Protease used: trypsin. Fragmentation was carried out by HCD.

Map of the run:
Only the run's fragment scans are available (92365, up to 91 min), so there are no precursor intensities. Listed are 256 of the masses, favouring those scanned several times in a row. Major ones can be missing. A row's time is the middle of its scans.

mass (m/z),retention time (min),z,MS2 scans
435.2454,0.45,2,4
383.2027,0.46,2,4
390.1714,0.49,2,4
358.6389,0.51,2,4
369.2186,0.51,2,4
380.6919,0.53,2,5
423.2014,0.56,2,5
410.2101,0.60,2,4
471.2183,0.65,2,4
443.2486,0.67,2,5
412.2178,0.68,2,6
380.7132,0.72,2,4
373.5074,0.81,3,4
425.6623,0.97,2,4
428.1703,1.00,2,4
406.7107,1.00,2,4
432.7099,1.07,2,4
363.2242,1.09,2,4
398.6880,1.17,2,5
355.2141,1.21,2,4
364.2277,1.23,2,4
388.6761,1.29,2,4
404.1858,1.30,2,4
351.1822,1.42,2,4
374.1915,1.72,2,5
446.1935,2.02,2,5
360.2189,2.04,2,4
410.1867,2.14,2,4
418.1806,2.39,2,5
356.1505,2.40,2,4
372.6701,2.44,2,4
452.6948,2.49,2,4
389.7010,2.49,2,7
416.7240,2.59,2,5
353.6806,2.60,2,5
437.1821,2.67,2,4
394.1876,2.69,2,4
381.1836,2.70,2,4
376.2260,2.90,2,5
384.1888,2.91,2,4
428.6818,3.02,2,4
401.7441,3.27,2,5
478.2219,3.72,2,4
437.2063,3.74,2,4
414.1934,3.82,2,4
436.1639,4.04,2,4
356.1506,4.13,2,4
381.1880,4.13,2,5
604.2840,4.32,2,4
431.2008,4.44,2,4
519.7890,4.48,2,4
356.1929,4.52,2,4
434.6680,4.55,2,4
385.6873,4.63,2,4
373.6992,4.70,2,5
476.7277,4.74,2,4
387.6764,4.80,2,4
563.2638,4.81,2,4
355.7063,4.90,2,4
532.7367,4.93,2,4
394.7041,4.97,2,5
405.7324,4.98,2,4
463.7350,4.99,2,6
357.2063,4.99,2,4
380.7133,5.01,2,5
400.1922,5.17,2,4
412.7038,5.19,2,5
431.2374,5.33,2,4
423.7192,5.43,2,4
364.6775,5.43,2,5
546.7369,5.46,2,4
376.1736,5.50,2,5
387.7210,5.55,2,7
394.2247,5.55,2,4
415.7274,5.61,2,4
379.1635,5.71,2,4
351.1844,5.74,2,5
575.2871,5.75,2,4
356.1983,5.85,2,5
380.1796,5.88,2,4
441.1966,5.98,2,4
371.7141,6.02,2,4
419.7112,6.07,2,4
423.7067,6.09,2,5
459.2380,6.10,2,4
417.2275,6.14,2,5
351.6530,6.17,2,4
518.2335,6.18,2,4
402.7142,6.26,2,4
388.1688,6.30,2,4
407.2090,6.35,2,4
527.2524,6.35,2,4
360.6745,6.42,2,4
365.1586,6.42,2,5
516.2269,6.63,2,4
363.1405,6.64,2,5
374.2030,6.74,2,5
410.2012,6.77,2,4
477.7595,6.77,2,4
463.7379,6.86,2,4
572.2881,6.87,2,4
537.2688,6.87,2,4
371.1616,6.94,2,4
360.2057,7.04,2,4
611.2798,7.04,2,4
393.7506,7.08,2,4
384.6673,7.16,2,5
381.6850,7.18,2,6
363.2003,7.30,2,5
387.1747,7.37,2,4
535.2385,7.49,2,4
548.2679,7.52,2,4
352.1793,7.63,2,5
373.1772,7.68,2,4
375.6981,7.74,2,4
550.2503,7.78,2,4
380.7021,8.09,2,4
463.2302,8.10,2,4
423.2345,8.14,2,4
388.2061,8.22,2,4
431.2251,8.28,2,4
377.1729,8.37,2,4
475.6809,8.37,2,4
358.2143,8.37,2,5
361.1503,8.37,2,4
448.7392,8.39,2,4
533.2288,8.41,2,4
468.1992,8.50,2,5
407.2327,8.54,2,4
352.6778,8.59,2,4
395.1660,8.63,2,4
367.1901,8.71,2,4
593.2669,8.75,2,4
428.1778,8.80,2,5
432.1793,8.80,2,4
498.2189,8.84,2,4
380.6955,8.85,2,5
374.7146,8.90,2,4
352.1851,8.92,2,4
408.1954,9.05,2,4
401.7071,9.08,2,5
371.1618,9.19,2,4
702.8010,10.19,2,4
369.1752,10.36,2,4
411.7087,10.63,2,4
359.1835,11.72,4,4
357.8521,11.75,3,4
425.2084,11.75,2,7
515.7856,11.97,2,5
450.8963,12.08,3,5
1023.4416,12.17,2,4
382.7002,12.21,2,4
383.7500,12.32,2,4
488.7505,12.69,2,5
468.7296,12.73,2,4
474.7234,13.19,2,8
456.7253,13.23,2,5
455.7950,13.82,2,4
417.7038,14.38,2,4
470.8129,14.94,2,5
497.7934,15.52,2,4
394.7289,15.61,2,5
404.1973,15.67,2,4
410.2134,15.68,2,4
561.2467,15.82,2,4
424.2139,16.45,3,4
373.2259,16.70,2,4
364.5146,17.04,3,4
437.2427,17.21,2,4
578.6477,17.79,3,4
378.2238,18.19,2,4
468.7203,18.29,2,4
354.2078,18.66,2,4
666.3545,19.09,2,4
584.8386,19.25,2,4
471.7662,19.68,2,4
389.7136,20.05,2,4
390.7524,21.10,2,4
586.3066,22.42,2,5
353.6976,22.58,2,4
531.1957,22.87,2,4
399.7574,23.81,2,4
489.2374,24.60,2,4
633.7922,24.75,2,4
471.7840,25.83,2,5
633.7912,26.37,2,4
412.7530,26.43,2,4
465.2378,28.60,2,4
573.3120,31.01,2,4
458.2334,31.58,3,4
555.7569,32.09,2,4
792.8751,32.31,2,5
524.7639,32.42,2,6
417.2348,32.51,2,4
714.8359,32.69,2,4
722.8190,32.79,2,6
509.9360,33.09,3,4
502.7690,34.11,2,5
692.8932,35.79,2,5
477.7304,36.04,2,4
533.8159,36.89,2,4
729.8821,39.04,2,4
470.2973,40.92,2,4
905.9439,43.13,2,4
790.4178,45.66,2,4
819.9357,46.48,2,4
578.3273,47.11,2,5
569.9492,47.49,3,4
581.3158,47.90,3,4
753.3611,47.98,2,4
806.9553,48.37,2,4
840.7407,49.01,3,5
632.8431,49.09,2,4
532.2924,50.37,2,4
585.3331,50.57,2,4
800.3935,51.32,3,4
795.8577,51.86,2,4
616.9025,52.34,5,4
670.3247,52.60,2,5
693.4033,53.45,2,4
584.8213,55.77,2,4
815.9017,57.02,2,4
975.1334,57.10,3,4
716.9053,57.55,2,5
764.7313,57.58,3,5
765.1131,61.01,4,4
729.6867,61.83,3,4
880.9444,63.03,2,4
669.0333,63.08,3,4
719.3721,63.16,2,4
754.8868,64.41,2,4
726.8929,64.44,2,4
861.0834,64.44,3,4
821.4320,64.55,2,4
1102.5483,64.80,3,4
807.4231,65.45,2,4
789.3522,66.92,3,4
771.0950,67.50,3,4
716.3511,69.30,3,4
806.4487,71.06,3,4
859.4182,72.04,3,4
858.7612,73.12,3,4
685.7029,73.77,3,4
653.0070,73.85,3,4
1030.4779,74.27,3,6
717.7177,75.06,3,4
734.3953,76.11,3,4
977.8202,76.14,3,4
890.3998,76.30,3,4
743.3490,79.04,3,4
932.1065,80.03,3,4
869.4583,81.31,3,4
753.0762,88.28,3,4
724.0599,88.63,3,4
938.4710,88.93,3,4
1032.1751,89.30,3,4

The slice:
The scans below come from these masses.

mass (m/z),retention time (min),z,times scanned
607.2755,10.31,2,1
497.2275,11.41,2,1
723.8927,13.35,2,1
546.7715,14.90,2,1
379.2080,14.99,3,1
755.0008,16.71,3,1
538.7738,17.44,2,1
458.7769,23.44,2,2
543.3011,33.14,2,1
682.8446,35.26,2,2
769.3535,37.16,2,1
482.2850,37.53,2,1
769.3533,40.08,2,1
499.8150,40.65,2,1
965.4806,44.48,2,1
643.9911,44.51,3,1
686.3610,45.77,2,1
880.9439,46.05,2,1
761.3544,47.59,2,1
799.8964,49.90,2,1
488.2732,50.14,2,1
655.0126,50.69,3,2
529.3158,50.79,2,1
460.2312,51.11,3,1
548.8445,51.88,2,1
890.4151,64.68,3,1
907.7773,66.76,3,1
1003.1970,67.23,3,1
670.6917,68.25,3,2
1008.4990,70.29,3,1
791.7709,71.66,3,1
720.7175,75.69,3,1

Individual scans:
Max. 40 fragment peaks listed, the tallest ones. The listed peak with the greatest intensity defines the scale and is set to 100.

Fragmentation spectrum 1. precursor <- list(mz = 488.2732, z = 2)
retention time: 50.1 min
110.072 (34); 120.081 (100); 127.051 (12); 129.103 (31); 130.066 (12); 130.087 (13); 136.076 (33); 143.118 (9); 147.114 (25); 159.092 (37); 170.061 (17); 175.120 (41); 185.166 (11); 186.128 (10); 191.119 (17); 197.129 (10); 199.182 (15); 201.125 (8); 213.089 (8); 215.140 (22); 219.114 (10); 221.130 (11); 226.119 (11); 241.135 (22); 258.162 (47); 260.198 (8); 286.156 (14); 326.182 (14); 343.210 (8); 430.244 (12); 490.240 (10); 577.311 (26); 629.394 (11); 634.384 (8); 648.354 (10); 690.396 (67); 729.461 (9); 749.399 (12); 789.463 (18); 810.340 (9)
Peak identities:
- immonium F, 120.08
- immonium W, 159.09
- y1, 175.12
- a2, 258.16
- b2, 286.16
- y3-NH3, 326.18
- y3, 343.21
- y4, 430.24
- y5, 577.31
- y6, 690.40
- y7, 789.46
Best match: WVIFSPAR
Estimated confidence: 50%
Close rivals: WVLFSPAR (confidence 50%)
The I/L forms fit the peaks equally well.

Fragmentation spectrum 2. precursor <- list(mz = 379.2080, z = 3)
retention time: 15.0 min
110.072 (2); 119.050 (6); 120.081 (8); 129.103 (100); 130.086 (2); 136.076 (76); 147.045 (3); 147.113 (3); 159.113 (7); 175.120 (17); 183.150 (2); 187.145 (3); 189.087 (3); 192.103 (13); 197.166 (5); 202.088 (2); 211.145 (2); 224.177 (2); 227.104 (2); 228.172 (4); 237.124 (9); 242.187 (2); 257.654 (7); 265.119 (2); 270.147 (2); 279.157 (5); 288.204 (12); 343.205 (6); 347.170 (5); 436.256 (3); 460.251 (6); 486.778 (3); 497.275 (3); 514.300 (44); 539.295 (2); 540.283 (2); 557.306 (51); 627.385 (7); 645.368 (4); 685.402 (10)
Peak identities:
- immonium Y, 136.08
- y1, 175.12
- PL-CO internal, 183.15
- TS internal, 189.09
- PL internal, 211.15
- VK internal, 228.17
- a2, 237.12
- b2, 265.12
- y5 2+, 279.16
- y6 2+, 343.21
- y3, 347.17
- y8 2+, 436.26
- y4, 460.25
- y9 2+, 486.78
- y5-H2O, 539.30
- y5-NH3, 540.28
- y5, 557.31
- y6, 685.40
Best match: YTSVKPLGDR
Estimated confidence: 99%

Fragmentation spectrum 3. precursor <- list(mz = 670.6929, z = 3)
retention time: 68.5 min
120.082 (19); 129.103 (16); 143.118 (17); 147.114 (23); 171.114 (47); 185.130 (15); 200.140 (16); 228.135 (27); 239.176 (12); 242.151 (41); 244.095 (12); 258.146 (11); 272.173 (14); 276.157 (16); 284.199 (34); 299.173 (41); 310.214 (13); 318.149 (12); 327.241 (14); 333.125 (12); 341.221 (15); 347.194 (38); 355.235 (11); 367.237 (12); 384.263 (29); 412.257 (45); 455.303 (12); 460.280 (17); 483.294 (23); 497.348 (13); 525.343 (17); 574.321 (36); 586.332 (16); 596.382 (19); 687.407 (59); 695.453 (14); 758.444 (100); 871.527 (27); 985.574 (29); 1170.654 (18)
Peak identities:
- y1-H2O, 129.10
- y1, 147.11
- b2, 242.15
- a3, 327.24
- b3, 355.24
- a4, 384.26
- b4, 412.26
- a5, 497.35
- b5, 525.34
Best match: LQLGLGNVAEASGTGNPAVNK
Estimated confidence: 25%
Close rivals: QGLALQTSN[Deamidated]SIASSYGKRK (confidence 25%); QGLALQ[Deamidated]TSNSIASSYGKRK (confidence 10%)

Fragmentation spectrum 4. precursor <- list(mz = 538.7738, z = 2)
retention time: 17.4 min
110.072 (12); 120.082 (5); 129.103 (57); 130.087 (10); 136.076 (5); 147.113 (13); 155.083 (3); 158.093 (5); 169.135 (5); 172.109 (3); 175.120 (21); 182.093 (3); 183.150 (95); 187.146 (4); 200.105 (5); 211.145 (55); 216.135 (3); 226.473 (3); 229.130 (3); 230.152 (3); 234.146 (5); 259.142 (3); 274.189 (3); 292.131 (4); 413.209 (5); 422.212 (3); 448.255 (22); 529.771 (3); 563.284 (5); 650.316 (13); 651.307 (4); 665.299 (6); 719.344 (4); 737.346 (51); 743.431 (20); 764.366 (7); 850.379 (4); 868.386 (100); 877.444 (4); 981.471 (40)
Peak identities:
- y1-H2O, 129.10
- y1-NH3, 130.09
- y1, 147.11
- a2, 172.11
- b2-H2O, 182.09
- b2, 200.11
- y2-H2O, 216.14
- y2, 234.15
- y4, 422.21
- parent-H2O 2+, 529.77
- y6, 665.30
- y7, 764.37
- y8, 877.44
Best match: QAIVNEGMSK
Estimated confidence: 90%

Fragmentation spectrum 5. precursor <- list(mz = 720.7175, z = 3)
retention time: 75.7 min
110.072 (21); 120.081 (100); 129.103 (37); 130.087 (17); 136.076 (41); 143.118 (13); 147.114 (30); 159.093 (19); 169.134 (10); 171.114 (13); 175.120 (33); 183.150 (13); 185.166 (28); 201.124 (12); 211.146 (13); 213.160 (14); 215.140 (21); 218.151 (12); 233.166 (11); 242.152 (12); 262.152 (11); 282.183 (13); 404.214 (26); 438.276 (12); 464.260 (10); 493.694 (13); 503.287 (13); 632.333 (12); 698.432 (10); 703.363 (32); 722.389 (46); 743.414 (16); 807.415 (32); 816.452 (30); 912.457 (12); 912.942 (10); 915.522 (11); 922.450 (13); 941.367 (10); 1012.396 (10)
Peak identities:
- y1-H2O, 129.10
- y1-NH3, 130.09
- y1, 147.11
- a2, 185.17
- b2, 213.16
- b3-H2O, 282.18
- y7 2+, 404.21
- y4, 464.26
- y7-CH4SO, 743.41
- y7, 807.42
- y8, 922.45
Best match: VLSVVGLLQDDVDPM[Oxidation]VSVMK
Estimated confidence: 90%

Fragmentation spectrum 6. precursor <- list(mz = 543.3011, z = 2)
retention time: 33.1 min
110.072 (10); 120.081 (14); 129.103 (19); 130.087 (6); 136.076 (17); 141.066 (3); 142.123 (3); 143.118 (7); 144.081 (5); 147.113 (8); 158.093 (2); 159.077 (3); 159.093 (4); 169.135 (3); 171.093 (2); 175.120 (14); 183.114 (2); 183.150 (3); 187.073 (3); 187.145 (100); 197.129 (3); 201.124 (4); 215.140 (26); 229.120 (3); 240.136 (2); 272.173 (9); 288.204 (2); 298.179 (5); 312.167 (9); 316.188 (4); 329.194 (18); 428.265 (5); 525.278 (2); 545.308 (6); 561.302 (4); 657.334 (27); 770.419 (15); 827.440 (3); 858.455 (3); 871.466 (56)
Peak identities:
- y1-NH3, 158.09
- y1, 175.12
- a2, 187.15
- b2-H2O, 197.13
- LD-CO internal, 201.12
- b2, 215.14
- LD internal, 229.12
- b3-H2O, 298.18
- y3-NH3, 312.17
- b3, 316.19
- y3, 329.19
- y4, 428.27
- y5-NH3, 525.28
- y6, 657.33
- y7, 770.42
- y8, 871.47
Best match: TITLDNVPGR
Estimated confidence: 99%

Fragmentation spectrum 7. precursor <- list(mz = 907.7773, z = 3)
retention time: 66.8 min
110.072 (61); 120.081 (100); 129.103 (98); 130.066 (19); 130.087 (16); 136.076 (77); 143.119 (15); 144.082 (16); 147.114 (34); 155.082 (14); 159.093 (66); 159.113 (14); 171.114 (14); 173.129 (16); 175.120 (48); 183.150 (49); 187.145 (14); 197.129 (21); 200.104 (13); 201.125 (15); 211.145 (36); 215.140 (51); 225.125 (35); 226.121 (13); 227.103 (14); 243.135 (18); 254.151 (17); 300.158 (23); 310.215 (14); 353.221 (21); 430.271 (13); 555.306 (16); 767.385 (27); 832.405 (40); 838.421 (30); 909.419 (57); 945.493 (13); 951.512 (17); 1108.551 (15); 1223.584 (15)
Peak identities:
- immonium H, 110.07
- immonium W, 159.09
- y1, 175.12
- b2, 200.10
- AID internal, 300.16
- y5, 555.31
- y7, 767.39
- y8, 838.42
- y9, 951.51
Best match: QAIDENGWLNTGDLGWIAPDHSVGR
Estimated confidence: 85%

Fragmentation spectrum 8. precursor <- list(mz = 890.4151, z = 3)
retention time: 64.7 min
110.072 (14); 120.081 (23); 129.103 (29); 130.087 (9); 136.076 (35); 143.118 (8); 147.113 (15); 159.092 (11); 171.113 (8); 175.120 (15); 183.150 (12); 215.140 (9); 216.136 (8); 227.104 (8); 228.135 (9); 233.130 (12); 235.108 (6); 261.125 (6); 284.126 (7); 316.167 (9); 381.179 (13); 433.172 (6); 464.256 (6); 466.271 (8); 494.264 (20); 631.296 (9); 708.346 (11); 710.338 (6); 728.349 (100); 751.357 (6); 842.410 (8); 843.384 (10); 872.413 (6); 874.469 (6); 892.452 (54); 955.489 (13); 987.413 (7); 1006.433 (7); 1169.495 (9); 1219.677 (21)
Peak identities:
- immonium F, 120.08
- y1-H2O, 129.10
- y1-NH3, 130.09
- immonium Y, 136.08
- GI-CO internal, 143.12
- y1, 147.11
- GI internal, 171.11
- PE internal, 227.10
- VQ internal, 228.14
- PY-CO internal, 233.13
- b2, 235.11
- PY internal, 261.13
- PGE internal, 284.13
- b3-H2O, 316.17
- PPGE internal, 381.18
- PYN[Deamidated]G internal, 433.17
- PPGEI internal, 494.26
- y5, 631.30
- y6-H2O, 710.34
- y6, 728.35
- b8, 842.41
- y7, 843.38
- b9, 955.49
- y8, 1006.43
- y9, 1169.50
Best match: FSVQPPGEIPYN[Deamidated]GIYYDPPEEEK
Estimated confidence: 90%

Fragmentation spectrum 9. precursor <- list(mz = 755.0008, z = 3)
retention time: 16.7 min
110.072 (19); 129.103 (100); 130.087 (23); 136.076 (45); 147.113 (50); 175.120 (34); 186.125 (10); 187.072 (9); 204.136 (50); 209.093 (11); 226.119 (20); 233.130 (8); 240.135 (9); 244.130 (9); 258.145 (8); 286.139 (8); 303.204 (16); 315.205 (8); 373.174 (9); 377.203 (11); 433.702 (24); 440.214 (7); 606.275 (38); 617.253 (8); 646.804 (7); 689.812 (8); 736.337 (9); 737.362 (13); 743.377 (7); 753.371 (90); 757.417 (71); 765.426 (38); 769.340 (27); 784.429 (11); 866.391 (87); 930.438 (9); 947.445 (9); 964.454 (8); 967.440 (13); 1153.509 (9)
Peak identities:
- y1-H2O, 129.10
- y1-NH3, 130.09
- immonium Y, 136.08
- y1, 147.11
- GE internal, 187.07
- b2-H2O, 226.12
- b2, 244.13
- y2-H2O, 258.15
- b3, 373.17
- y3, 377.20
- y8 2+, 433.70
- y6, 606.28
- y7, 769.34
- y8, 866.39
- b8, 947.45
- y9, 967.44
- y11, 1153.51
Best match: DKEEDKTTYGETPYGGDTEK
Estimated confidence: 99%

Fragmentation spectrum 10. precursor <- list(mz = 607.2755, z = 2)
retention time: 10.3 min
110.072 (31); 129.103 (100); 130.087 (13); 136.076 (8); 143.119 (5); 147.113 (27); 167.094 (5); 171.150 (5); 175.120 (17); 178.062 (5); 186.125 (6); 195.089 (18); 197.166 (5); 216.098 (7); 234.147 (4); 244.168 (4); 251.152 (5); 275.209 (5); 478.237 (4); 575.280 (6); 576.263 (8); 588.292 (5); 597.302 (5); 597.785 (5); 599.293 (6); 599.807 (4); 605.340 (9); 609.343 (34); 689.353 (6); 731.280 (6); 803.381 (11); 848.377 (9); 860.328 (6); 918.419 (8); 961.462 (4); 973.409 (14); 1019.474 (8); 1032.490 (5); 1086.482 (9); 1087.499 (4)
Peak identities:
- immonium H, 110.07
- a2, 167.09
- y1, 175.12
- b2, 195.09
- y5, 575.28
- y8, 918.42
- y9, 1019.47
Best match: GHTDLDESSPR
Estimated confidence: 99%

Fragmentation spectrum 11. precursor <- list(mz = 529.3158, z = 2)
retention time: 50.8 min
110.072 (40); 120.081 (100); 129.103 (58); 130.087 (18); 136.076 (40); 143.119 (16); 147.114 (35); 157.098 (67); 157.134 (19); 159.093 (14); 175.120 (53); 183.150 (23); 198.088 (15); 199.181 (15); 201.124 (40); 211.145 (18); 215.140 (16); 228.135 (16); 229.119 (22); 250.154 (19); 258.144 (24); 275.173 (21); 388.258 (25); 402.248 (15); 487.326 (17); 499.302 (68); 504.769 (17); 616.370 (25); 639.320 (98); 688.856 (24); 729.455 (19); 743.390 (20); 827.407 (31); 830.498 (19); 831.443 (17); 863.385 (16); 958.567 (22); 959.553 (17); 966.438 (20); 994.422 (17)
Peak identities:
- a2, 129.10
- y1-NH3, 130.09
- y1, 147.11
- b2, 157.10
- b3, 228.14
- y2-NH3, 258.14
- y2, 275.17
- y3, 388.26
- y4, 487.33
- y5, 616.37
- y6, 729.46
- y7, 830.50
- y9, 958.57
Best match: VGATLEVIQK
Estimated confidence: 99%

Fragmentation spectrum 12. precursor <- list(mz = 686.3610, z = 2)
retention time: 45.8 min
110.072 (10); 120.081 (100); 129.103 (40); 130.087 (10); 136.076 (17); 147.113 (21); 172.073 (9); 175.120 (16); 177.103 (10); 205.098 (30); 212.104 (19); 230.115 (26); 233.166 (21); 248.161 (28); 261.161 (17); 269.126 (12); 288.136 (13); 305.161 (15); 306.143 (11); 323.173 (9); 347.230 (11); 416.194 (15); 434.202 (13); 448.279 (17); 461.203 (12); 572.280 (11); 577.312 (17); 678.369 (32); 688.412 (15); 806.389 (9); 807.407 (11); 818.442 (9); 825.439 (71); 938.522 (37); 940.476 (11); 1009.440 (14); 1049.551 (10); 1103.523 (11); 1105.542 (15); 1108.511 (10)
Peak identities:
- immonium F, 120.08
- y1-H2O, 129.10
- y1-NH3, 130.09
- y1, 147.11
- a2, 177.10
- b2, 205.10
- TQ-H2O internal, 212.10
- TQ internal, 230.12
- IF-CO internal, 233.17
- y2, 248.16
- IF internal, 261.16
- b3-H2O, 288.14
- b3, 306.14
- y3, 347.23
- b4-H2O, 416.19
- b4, 434.20
- y4, 448.28
- y6, 678.37
- y7, 825.44
- y8, 938.52
- y9-NH3, 1049.55
Best match: FGTQIFTETVTK
Estimated confidence: 99%

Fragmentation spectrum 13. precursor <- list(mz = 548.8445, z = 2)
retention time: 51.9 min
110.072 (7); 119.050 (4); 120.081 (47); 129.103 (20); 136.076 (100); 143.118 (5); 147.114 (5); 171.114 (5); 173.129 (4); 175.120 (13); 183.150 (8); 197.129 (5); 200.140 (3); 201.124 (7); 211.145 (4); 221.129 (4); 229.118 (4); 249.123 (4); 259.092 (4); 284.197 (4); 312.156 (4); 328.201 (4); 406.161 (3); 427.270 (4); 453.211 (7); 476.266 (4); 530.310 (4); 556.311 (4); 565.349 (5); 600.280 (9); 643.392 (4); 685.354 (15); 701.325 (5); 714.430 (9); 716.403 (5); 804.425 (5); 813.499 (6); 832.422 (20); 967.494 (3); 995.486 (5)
Peak identities:
- a2, 143.12
- b2, 171.11
- y1, 175.12
- b3, 284.20
- y4, 530.31
- y5, 643.39
- y6, 714.43
- y7, 813.50
Best match: IGIVAILQNR
Estimated confidence: 90%

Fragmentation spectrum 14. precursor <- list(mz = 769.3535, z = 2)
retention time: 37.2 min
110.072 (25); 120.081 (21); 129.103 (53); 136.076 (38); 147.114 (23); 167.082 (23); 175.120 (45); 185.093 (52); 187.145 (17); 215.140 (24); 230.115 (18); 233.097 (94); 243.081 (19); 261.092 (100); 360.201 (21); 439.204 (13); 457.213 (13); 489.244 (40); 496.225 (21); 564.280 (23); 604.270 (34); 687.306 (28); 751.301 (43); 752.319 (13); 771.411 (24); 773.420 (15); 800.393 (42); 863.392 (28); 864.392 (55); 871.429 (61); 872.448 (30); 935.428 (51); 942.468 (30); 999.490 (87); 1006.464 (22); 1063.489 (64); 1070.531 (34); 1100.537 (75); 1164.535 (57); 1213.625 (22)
Peak identities:
- y1, 175.12
- LT-CO internal, 187.15
- LT internal, 215.14
- TGA internal, 230.12
- a2, 233.10
- b2-H2O, 243.08
- b2, 261.09
- y3, 360.20
- b4-H2O, 457.21
- y4, 489.24
- y5, 604.27
- y6-CH4SO, 687.31
- y6, 751.30
- y7-CH4SO, 800.39
- y7, 864.39
- y8-CH4SO, 871.43
- y8, 935.43
- y9-CH4SO, 942.47
- y10-CH4SO, 999.49
- y9, 1006.46
- y10, 1063.49
- y11-CH4SO, 1100.54
- y11, 1164.54
- y12-CH4SO, 1213.63
Best match: EMLTGAALM[Oxidation]DEANR
Estimated confidence: 99%

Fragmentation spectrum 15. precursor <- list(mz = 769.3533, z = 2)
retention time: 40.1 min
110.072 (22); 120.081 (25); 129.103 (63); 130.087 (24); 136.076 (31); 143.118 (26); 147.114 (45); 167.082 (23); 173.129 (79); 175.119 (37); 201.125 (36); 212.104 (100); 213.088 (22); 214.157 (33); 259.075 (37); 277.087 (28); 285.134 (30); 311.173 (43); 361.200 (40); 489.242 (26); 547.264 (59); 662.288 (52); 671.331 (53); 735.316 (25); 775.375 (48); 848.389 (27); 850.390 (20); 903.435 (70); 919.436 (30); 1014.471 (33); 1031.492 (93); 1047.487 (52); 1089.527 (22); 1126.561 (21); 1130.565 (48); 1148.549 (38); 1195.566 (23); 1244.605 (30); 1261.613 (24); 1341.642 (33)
Peak identities:
- y1, 175.12
- b2-CH4SO, 213.09
- b2-H2O, 259.08
- b2, 277.09
- y4, 489.24
- y6, 735.32
- y7, 848.39
- y8, 919.44
- y10, 1047.49
- y11, 1148.55
- y12-NH3, 1244.61
- y12, 1261.61
Best match: EM[Oxidation]LTGAALMDEANR
Estimated confidence: 99%

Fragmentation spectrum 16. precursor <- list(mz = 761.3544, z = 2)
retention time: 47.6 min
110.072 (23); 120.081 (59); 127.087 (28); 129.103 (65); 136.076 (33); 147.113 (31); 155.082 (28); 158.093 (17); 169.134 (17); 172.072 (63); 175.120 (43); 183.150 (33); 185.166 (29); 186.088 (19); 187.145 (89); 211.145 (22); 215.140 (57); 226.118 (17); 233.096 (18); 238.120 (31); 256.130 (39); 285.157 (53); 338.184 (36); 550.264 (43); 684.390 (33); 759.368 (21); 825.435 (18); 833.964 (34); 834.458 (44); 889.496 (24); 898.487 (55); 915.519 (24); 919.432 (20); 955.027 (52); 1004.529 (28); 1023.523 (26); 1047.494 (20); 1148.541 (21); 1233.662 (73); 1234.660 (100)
Relative to scan 15, the neutral mass is about 16.00 Da lighter. Shared peaks include scan 15's y1, y8, y10 and y11.
Peak identities:
- y1-NH3, 158.09
- y1, 175.12
- a2, 233.10
- y8, 919.43
- y10, 1047.49
- y11, 1148.54
Best match: EMLTGAALMDEANR
Estimated confidence: 90%

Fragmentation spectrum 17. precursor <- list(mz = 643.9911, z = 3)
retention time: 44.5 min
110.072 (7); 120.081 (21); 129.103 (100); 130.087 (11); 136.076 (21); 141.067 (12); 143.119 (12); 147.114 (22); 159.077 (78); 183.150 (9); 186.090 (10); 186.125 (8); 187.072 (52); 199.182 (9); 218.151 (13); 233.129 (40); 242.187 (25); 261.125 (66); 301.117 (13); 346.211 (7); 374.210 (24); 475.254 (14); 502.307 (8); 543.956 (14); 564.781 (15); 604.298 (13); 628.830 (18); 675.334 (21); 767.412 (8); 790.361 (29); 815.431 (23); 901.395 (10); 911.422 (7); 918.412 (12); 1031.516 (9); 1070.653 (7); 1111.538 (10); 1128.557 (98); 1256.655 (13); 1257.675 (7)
Peak identities:
- y1-H2O, 129.10
- y1-NH3, 130.09
- immonium Y, 136.08
- y1, 147.11
- a2, 159.08
- AN internal, 186.09
- b2, 187.07
- y2, 218.15
- PY-CO internal, 233.13
- LK internal, 242.19
- PY internal, 261.13
- b3, 301.12
- y3, 346.21
- PYL internal, 374.21
- y4, 475.25
- PYLK internal, 502.31
- y14 3+, 543.96
- y10 2+, 564.78
- y5, 604.30
- y11 2+, 628.83
- y6, 675.33
- y7, 790.36
- y14 2+, 815.43
- y8-NH3, 901.40
- y8, 918.41
- y10-NH3, 1111.54
- y10, 1128.56
- y11, 1256.66
Best match: DANPYLKPLQDAEEQAK
Estimated confidence: 99%

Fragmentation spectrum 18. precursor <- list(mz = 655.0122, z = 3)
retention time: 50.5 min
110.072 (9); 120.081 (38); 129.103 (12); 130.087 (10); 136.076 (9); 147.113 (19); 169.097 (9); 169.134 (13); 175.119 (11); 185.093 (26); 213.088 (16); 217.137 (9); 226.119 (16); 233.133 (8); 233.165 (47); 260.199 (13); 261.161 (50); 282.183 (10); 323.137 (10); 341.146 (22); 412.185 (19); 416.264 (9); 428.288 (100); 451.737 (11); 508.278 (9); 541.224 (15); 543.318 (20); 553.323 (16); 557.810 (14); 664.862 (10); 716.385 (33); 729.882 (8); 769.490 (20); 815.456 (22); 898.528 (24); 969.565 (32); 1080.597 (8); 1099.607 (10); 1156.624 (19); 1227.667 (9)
Peak identities:
- immonium H, 110.07
- immonium F, 120.08
- immonium Y, 136.08
- y1, 175.12
- a2, 233.17
- b2, 261.16
- y4, 416.26
- y5, 553.32
- y6, 716.39
- y15 2+, 729.88
- y7, 815.46
- y10, 1099.61
- y11, 1156.62
- y12, 1227.67
Best match: IFLMGSSAGGNIVYHAGLR
Estimated confidence: 99%

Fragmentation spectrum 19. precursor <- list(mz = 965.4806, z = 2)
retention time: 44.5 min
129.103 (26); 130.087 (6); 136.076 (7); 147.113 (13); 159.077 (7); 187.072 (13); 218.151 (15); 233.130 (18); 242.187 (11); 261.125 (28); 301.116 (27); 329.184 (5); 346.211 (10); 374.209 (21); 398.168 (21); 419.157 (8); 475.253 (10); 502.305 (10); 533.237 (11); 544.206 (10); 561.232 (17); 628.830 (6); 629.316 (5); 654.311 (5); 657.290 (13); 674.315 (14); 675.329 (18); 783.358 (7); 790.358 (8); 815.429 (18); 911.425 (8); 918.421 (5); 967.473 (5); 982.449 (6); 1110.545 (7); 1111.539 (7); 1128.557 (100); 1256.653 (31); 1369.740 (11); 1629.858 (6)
Same neutral mass as scan 17, in a different charge state and at about the same time. Shared peaks include scan 17's y4, y6, y7, y8, y10, y11, y11 2+ and y14 2+.
Peak identities:
- y1-H2O, 129.10
- y1-NH3, 130.09
- immonium Y, 136.08
- y1, 147.11
- a2, 159.08
- b2, 187.07
- y2, 218.15
- PY-CO internal, 233.13
- LK internal, 242.19
- PY internal, 261.13
- b3, 301.12
- y3-NH3, 329.18
- y3, 346.21
- PYL internal, 374.21
- b4, 398.17
- y4, 475.25
- PYLK internal, 502.31
- a5, 533.24
- b5-NH3, 544.21
- b5, 561.23
- y11 2+, 628.83
- PLQDAE internal, 654.31
- b6-NH3, 657.29
- b6, 674.32
- y6, 675.33
- y7, 790.36
- y14 2+, 815.43
- y8, 918.42
- y10-H2O, 1110.55
- y10-NH3, 1111.54
- y10, 1128.56
- y11, 1256.65
- y12, 1369.74
- y14, 1629.86
Best match: DANPYLKPLQDAEEQAK
Estimated confidence: 99%

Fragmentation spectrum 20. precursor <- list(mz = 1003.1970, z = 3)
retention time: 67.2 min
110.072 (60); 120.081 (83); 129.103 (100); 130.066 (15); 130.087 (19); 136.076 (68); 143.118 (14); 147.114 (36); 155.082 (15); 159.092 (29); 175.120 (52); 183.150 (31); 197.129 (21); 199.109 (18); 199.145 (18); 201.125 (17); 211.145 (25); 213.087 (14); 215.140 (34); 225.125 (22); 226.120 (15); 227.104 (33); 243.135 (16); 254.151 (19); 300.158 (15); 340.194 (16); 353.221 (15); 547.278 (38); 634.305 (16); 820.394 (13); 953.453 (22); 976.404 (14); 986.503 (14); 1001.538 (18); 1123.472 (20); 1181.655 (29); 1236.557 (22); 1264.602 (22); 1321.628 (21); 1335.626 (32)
Peak identities:
- immonium F, 120.08
- y1, 175.12
- b2, 199.15
- y11, 1181.66
Best match: VVLNPNKPPMQANFFEPAAIESIDIPR
Estimated confidence: 60%

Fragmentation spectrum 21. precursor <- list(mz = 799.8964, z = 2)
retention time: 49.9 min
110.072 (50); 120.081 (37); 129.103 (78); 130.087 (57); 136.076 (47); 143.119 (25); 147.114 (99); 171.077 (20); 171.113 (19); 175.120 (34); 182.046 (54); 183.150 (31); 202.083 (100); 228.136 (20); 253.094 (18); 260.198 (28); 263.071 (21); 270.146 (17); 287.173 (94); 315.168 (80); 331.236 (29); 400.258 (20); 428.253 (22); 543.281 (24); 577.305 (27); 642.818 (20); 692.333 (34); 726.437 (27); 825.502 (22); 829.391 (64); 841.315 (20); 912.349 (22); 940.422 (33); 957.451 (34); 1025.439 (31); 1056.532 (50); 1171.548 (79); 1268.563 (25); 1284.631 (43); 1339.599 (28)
Peak identities:
- immonium H, 110.07
- y1-H2O, 129.10
- y1-NH3, 130.09
- GL-CO internal, 143.12
- y1, 147.11
- GL internal, 171.11
- b3, 202.08
- VQ internal, 228.14
- HD internal, 253.09
- y2, 260.20
- a4, 287.17
- b4, 315.17
- y3, 331.24
- a5, 400.26
- b5, 428.25
- b6, 543.28
- y5, 577.31
- y11 2+, 642.82
- y6, 692.33
- y7, 829.39
- y8-NH3, 940.42
- y8, 957.45
- y10, 1171.55
- b12, 1268.56
- y11, 1284.63
- b13, 1339.60
Best match: SGGLLDVQHDMDALK
Estimated confidence: 99%

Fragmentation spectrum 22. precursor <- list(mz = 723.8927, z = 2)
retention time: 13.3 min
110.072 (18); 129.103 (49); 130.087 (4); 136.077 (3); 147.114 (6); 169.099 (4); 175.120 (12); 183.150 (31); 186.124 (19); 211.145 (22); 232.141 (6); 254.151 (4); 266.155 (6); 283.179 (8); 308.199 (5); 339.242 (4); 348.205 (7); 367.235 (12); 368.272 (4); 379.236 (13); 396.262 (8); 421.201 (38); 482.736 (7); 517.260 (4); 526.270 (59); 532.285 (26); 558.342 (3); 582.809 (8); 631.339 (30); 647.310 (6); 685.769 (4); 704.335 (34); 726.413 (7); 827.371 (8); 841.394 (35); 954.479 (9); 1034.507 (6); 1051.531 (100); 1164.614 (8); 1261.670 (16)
Peak identities:
- immonium H, 110.07
- b2-NH3, 169.10
- y1, 175.12
- PL-CO internal, 183.15
- b2, 186.12
- PL internal, 211.15
- b3-NH3, 266.16
- b3, 283.18
- PLP internal, 308.20
- KPL internal, 339.24
- PIH internal, 348.21
- b4-NH3, 379.24
- b4, 396.26
- y8 2+, 421.20
- y10-H2O 2+, 517.26
- y10 2+, 526.27
- y5, 532.29
- PLPIH internal, 558.34
- y11 2+, 582.81
- y12 2+, 631.34
- y6, 647.31
- y7, 704.34
- y8, 841.39
- y9, 954.48
- y10-NH3, 1034.51
- y10, 1051.53
- y11, 1164.61
- y12, 1261.67
Best match: GKPLPIHGDGSNVR
Estimated confidence: 99%

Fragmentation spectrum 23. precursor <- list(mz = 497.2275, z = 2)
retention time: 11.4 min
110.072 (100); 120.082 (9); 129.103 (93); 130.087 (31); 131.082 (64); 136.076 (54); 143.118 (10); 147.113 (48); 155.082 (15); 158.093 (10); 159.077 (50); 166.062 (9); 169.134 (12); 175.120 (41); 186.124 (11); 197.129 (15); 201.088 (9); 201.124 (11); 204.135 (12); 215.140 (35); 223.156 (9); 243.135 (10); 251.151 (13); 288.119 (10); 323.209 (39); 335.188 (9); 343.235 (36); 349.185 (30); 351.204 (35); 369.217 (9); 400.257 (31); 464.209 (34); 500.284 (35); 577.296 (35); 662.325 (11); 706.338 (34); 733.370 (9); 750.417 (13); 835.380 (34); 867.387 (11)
Peak identities:
- a2, 131.08
- y1-NH3, 158.09
- b2, 159.08
- y1, 175.12
- b3, 288.12
- y3, 349.19
- y4, 464.21
- y5, 577.30
- y6, 706.34
- y7, 835.38
Best match: SAEELDSSR
Estimated confidence: 99%

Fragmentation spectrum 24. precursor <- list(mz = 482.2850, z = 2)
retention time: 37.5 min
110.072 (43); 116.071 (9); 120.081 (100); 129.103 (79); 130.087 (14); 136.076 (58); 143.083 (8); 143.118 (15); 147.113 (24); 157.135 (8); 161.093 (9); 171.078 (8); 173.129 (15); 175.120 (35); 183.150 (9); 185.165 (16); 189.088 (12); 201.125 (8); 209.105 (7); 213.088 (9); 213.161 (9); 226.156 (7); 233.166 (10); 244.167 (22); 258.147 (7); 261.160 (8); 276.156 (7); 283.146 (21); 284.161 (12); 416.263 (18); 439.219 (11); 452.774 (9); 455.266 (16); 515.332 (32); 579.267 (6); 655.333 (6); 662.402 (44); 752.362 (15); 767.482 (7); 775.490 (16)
Peak identities:
- immonium F, 120.08
- a2, 161.09
- b2-H2O, 171.08
- y1, 175.12
- b2, 189.09
- b3-H2O, 284.16
- y4, 416.26
- y5, 515.33
- y6, 662.40
- y7, 775.49
Best match: STLFVAAVR
Estimated confidence: 99%

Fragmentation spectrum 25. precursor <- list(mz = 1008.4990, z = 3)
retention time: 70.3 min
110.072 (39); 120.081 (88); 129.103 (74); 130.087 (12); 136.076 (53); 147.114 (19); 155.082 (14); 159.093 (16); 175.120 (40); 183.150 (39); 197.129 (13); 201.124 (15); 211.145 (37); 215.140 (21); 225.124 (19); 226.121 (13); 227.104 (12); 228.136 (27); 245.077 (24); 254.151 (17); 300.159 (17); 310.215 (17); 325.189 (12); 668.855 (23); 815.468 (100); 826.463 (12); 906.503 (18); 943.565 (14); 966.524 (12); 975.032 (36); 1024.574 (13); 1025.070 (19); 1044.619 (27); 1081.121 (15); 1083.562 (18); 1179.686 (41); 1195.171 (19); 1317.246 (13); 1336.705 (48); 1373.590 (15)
Peak identities:
- immonium H, 110.07
- immonium F, 120.08
- y1-H2O, 129.10
- y1-NH3, 130.09
- immonium Y, 136.08
- y1, 147.11
- y10, 1179.69
- b12, 1373.59
Best match: AVYHMPTTENDNPSSSIPLALQSLFYK
Estimated confidence: 55%

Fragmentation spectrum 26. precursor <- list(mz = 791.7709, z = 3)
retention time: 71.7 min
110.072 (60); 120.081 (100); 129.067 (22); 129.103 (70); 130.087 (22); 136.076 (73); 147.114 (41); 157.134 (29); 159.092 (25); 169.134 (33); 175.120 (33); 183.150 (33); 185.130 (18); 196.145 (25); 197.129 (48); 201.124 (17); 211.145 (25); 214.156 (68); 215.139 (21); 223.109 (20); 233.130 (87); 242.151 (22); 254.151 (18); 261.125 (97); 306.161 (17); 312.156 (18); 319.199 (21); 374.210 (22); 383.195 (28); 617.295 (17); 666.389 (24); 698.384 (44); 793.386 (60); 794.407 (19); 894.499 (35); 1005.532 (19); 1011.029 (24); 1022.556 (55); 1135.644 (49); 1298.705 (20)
Peak identities: none made
Best match: no reliable match

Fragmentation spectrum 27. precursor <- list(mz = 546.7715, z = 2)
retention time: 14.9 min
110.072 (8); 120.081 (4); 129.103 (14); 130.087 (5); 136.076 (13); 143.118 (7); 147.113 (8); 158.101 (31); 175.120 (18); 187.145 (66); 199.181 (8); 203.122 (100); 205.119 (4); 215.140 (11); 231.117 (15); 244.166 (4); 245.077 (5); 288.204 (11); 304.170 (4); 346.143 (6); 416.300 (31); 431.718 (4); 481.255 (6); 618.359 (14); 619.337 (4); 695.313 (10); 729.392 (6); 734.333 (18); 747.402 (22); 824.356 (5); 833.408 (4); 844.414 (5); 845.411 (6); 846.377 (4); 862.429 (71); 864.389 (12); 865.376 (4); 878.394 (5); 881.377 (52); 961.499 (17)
Peak identities:
- y1-H2O, 129.10
- y1-NH3, 130.09
- y1, 147.11
- a2, 203.12
- b2, 231.12
- DE internal, 245.08
- b3, 346.14
- y3, 416.30
- y7 2+, 431.72
- y8 2+, 481.26
- y5, 618.36
- y6-H2O, 729.39
- y6, 747.40
- y7-H2O, 844.41
- y7-NH3, 845.41
- y7, 862.43
- y8, 961.50
Best match: MVDESDLRK
Estimated confidence: 99%

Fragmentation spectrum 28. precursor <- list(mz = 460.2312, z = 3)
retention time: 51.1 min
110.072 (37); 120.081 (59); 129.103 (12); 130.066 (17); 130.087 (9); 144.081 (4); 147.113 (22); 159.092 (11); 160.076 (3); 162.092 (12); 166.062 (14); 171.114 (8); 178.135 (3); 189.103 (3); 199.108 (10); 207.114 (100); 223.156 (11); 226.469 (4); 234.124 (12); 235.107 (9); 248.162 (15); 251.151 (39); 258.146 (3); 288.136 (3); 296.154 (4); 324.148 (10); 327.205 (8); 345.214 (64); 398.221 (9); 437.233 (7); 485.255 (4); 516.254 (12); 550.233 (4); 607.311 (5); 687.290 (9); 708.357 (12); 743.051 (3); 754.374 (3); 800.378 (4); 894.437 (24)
Peak identities:
- immonium H, 110.07
- immonium F, 120.08
- y1-H2O, 129.10
- y1-NH3, 130.09
- y1, 147.11
- immonium W, 159.09
- PT-CO internal, 171.11
- PT internal, 199.11
- a2, 207.11
- LH-CO internal, 223.16
- b4-H2O 2+, 234.12
- b2, 235.11
- y2, 248.16
- LH internal, 251.15
- WT internal, 288.14
- HW-CO internal, 296.15
- HW internal, 324.15
- y3-H2O, 327.21
- y3, 345.21
- FLH internal, 398.22
- LHW internal, 437.23
- b4, 485.26
- y8 2+, 516.25
- WTFD internal, 550.23
- y5, 607.31
- y6, 708.36
- b6-H2O, 754.37
- y7, 894.44
Best match: SFLHWTFDPTK
Estimated confidence: 99%

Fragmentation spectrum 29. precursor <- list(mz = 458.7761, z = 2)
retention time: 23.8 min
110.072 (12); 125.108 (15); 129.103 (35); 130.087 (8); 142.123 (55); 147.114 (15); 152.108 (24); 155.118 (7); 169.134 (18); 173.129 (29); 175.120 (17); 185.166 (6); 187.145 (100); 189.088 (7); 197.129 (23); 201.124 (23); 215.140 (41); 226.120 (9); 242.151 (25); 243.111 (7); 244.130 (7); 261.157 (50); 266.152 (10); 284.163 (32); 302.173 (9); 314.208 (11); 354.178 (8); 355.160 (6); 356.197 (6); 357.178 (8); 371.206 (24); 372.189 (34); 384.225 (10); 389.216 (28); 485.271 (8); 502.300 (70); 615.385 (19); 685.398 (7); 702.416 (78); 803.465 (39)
Peak identities:
- y1-H2O, 129.10
- y1-NH3, 130.09
- y1, 147.11
- SI-CO internal, 173.13
- a2, 187.15
- TS internal, 189.09
- b2-H2O, 197.13
- SI internal, 201.12
- b2, 215.14
- LQ internal, 242.15
- QN internal, 243.11
- y2-NH3, 244.13
- y2, 261.16
- b3-H2O, 284.16
- b3, 302.17
- SIL internal, 314.21
- LQN internal, 356.20
- y3-H2O, 371.21
- y3-NH3, 372.19
- y3, 389.22
- y4-NH3, 485.27
- y4, 502.30
- y5, 615.39
- y6-NH3, 685.40
- y6, 702.42
- y7, 803.47
Best match: LTSILQNK
Estimated confidence: 99%

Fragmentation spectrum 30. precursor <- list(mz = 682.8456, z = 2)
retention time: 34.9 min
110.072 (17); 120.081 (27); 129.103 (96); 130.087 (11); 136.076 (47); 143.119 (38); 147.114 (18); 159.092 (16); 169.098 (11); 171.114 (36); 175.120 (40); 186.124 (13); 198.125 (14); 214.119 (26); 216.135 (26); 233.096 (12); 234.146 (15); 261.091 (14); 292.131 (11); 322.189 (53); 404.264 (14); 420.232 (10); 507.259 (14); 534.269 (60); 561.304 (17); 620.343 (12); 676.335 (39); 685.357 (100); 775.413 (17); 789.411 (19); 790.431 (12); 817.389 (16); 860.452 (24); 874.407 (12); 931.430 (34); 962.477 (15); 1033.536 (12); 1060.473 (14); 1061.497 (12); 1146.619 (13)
Peak identities:
- immonium Y, 136.08
- y1, 175.12
- a2, 186.12
- b2, 214.12
- y5, 561.30
- y6, 676.34
- y7, 789.41
- y8, 860.45
- b10-NH3, 1060.47
Best match: VNYQAIN[Deamidated]GDTLR
Estimated confidence: 99%

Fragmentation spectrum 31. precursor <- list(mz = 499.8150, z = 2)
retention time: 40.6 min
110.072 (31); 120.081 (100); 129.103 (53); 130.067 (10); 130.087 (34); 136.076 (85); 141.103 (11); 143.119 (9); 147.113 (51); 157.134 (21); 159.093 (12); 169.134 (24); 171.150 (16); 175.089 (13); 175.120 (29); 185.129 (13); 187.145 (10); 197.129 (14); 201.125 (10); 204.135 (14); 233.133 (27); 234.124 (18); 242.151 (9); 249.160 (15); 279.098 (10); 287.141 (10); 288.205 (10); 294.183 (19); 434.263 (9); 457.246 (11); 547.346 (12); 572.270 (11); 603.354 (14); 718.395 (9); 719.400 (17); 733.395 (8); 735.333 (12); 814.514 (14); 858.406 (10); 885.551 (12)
Peak identities:
- y1-H2O, 129.10
- y1-NH3, 130.09
- y1, 147.11
- a2, 157.13
- b2, 185.13
- b3, 242.15
- y4, 434.26
- y5, 547.35
- y8, 814.51
- y9, 885.55
Best match: IAGPILSSLK
Estimated confidence: 99%

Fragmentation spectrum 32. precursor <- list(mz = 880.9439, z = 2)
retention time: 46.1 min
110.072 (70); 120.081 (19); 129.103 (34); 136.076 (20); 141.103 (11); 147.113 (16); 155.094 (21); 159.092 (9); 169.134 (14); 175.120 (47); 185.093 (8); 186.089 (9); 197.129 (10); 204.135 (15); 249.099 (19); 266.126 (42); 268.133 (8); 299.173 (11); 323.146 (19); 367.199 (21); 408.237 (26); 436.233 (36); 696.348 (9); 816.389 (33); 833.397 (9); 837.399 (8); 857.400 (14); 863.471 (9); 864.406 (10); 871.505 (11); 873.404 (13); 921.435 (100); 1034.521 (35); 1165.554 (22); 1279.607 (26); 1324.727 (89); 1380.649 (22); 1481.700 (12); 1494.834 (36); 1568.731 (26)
Peak identities:
- y1-H2O, 129.10
- immonium Y, 136.08
- a2, 141.10
- y1, 147.11
- y2, 204.14
- y3, 367.20
Best match: APGNLNSDGENLLVYGK
Estimated confidence: 60%

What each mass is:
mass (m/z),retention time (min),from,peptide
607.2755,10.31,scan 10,GHTDLDESSPR
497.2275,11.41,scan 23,SAEELDSSR
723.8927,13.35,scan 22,GKPLPIHGDGSNVR
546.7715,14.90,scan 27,MVDESDLRK
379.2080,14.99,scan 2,YTSVKPLGDR
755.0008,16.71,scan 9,DKEEDKTTYGETPYGGDTEK
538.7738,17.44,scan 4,QAIVNEGMSK
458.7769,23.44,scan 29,LTSILQNK
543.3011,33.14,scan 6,TITLDNVPGR
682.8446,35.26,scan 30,VNYQAIN[Deamidated]GDTLR
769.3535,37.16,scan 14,EMLTGAALM[Oxidation]DEANR
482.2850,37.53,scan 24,STLFVAAVR
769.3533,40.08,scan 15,EM[Oxidation]LTGAALMDEANR
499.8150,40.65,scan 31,IAGPILSSLK
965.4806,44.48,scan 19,DANPYLKPLQDAEEQAK
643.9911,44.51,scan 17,DANPYLKPLQDAEEQAK
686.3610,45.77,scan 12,FGTQIFTETVTK
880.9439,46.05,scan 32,APGNLNSDGENLLVYGK (uncertain)
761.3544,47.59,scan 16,EMLTGAALMDEANR
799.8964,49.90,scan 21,SGGLLDVQHDMDALK
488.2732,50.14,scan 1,WVIFSPAR (I or L uncertain)
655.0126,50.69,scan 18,IFLMGSSAGGNIVYHAGLR
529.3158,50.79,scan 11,VGATLEVIQK
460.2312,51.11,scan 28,SFLHWTFDPTK
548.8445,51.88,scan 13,IGIVAILQNR
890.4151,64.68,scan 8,FSVQPPGEIPYN[Deamidated]GIYYDPPEEEK
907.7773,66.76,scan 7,QAIDENGWLNTGDLGWIAPDHSVGR
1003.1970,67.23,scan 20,VVLNPNKPPMQANFFEPAAIESIDIPR (uncertain)
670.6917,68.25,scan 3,LQLGLGNVAEASGTGNPAVNK (only a guess)
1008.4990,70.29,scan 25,AVYHMPTTENDNPSSSIPLALQSLFYK (uncertain)
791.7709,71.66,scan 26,unknown
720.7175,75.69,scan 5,VLSVVGLLQDDVDPM[Oxidation]VSVMK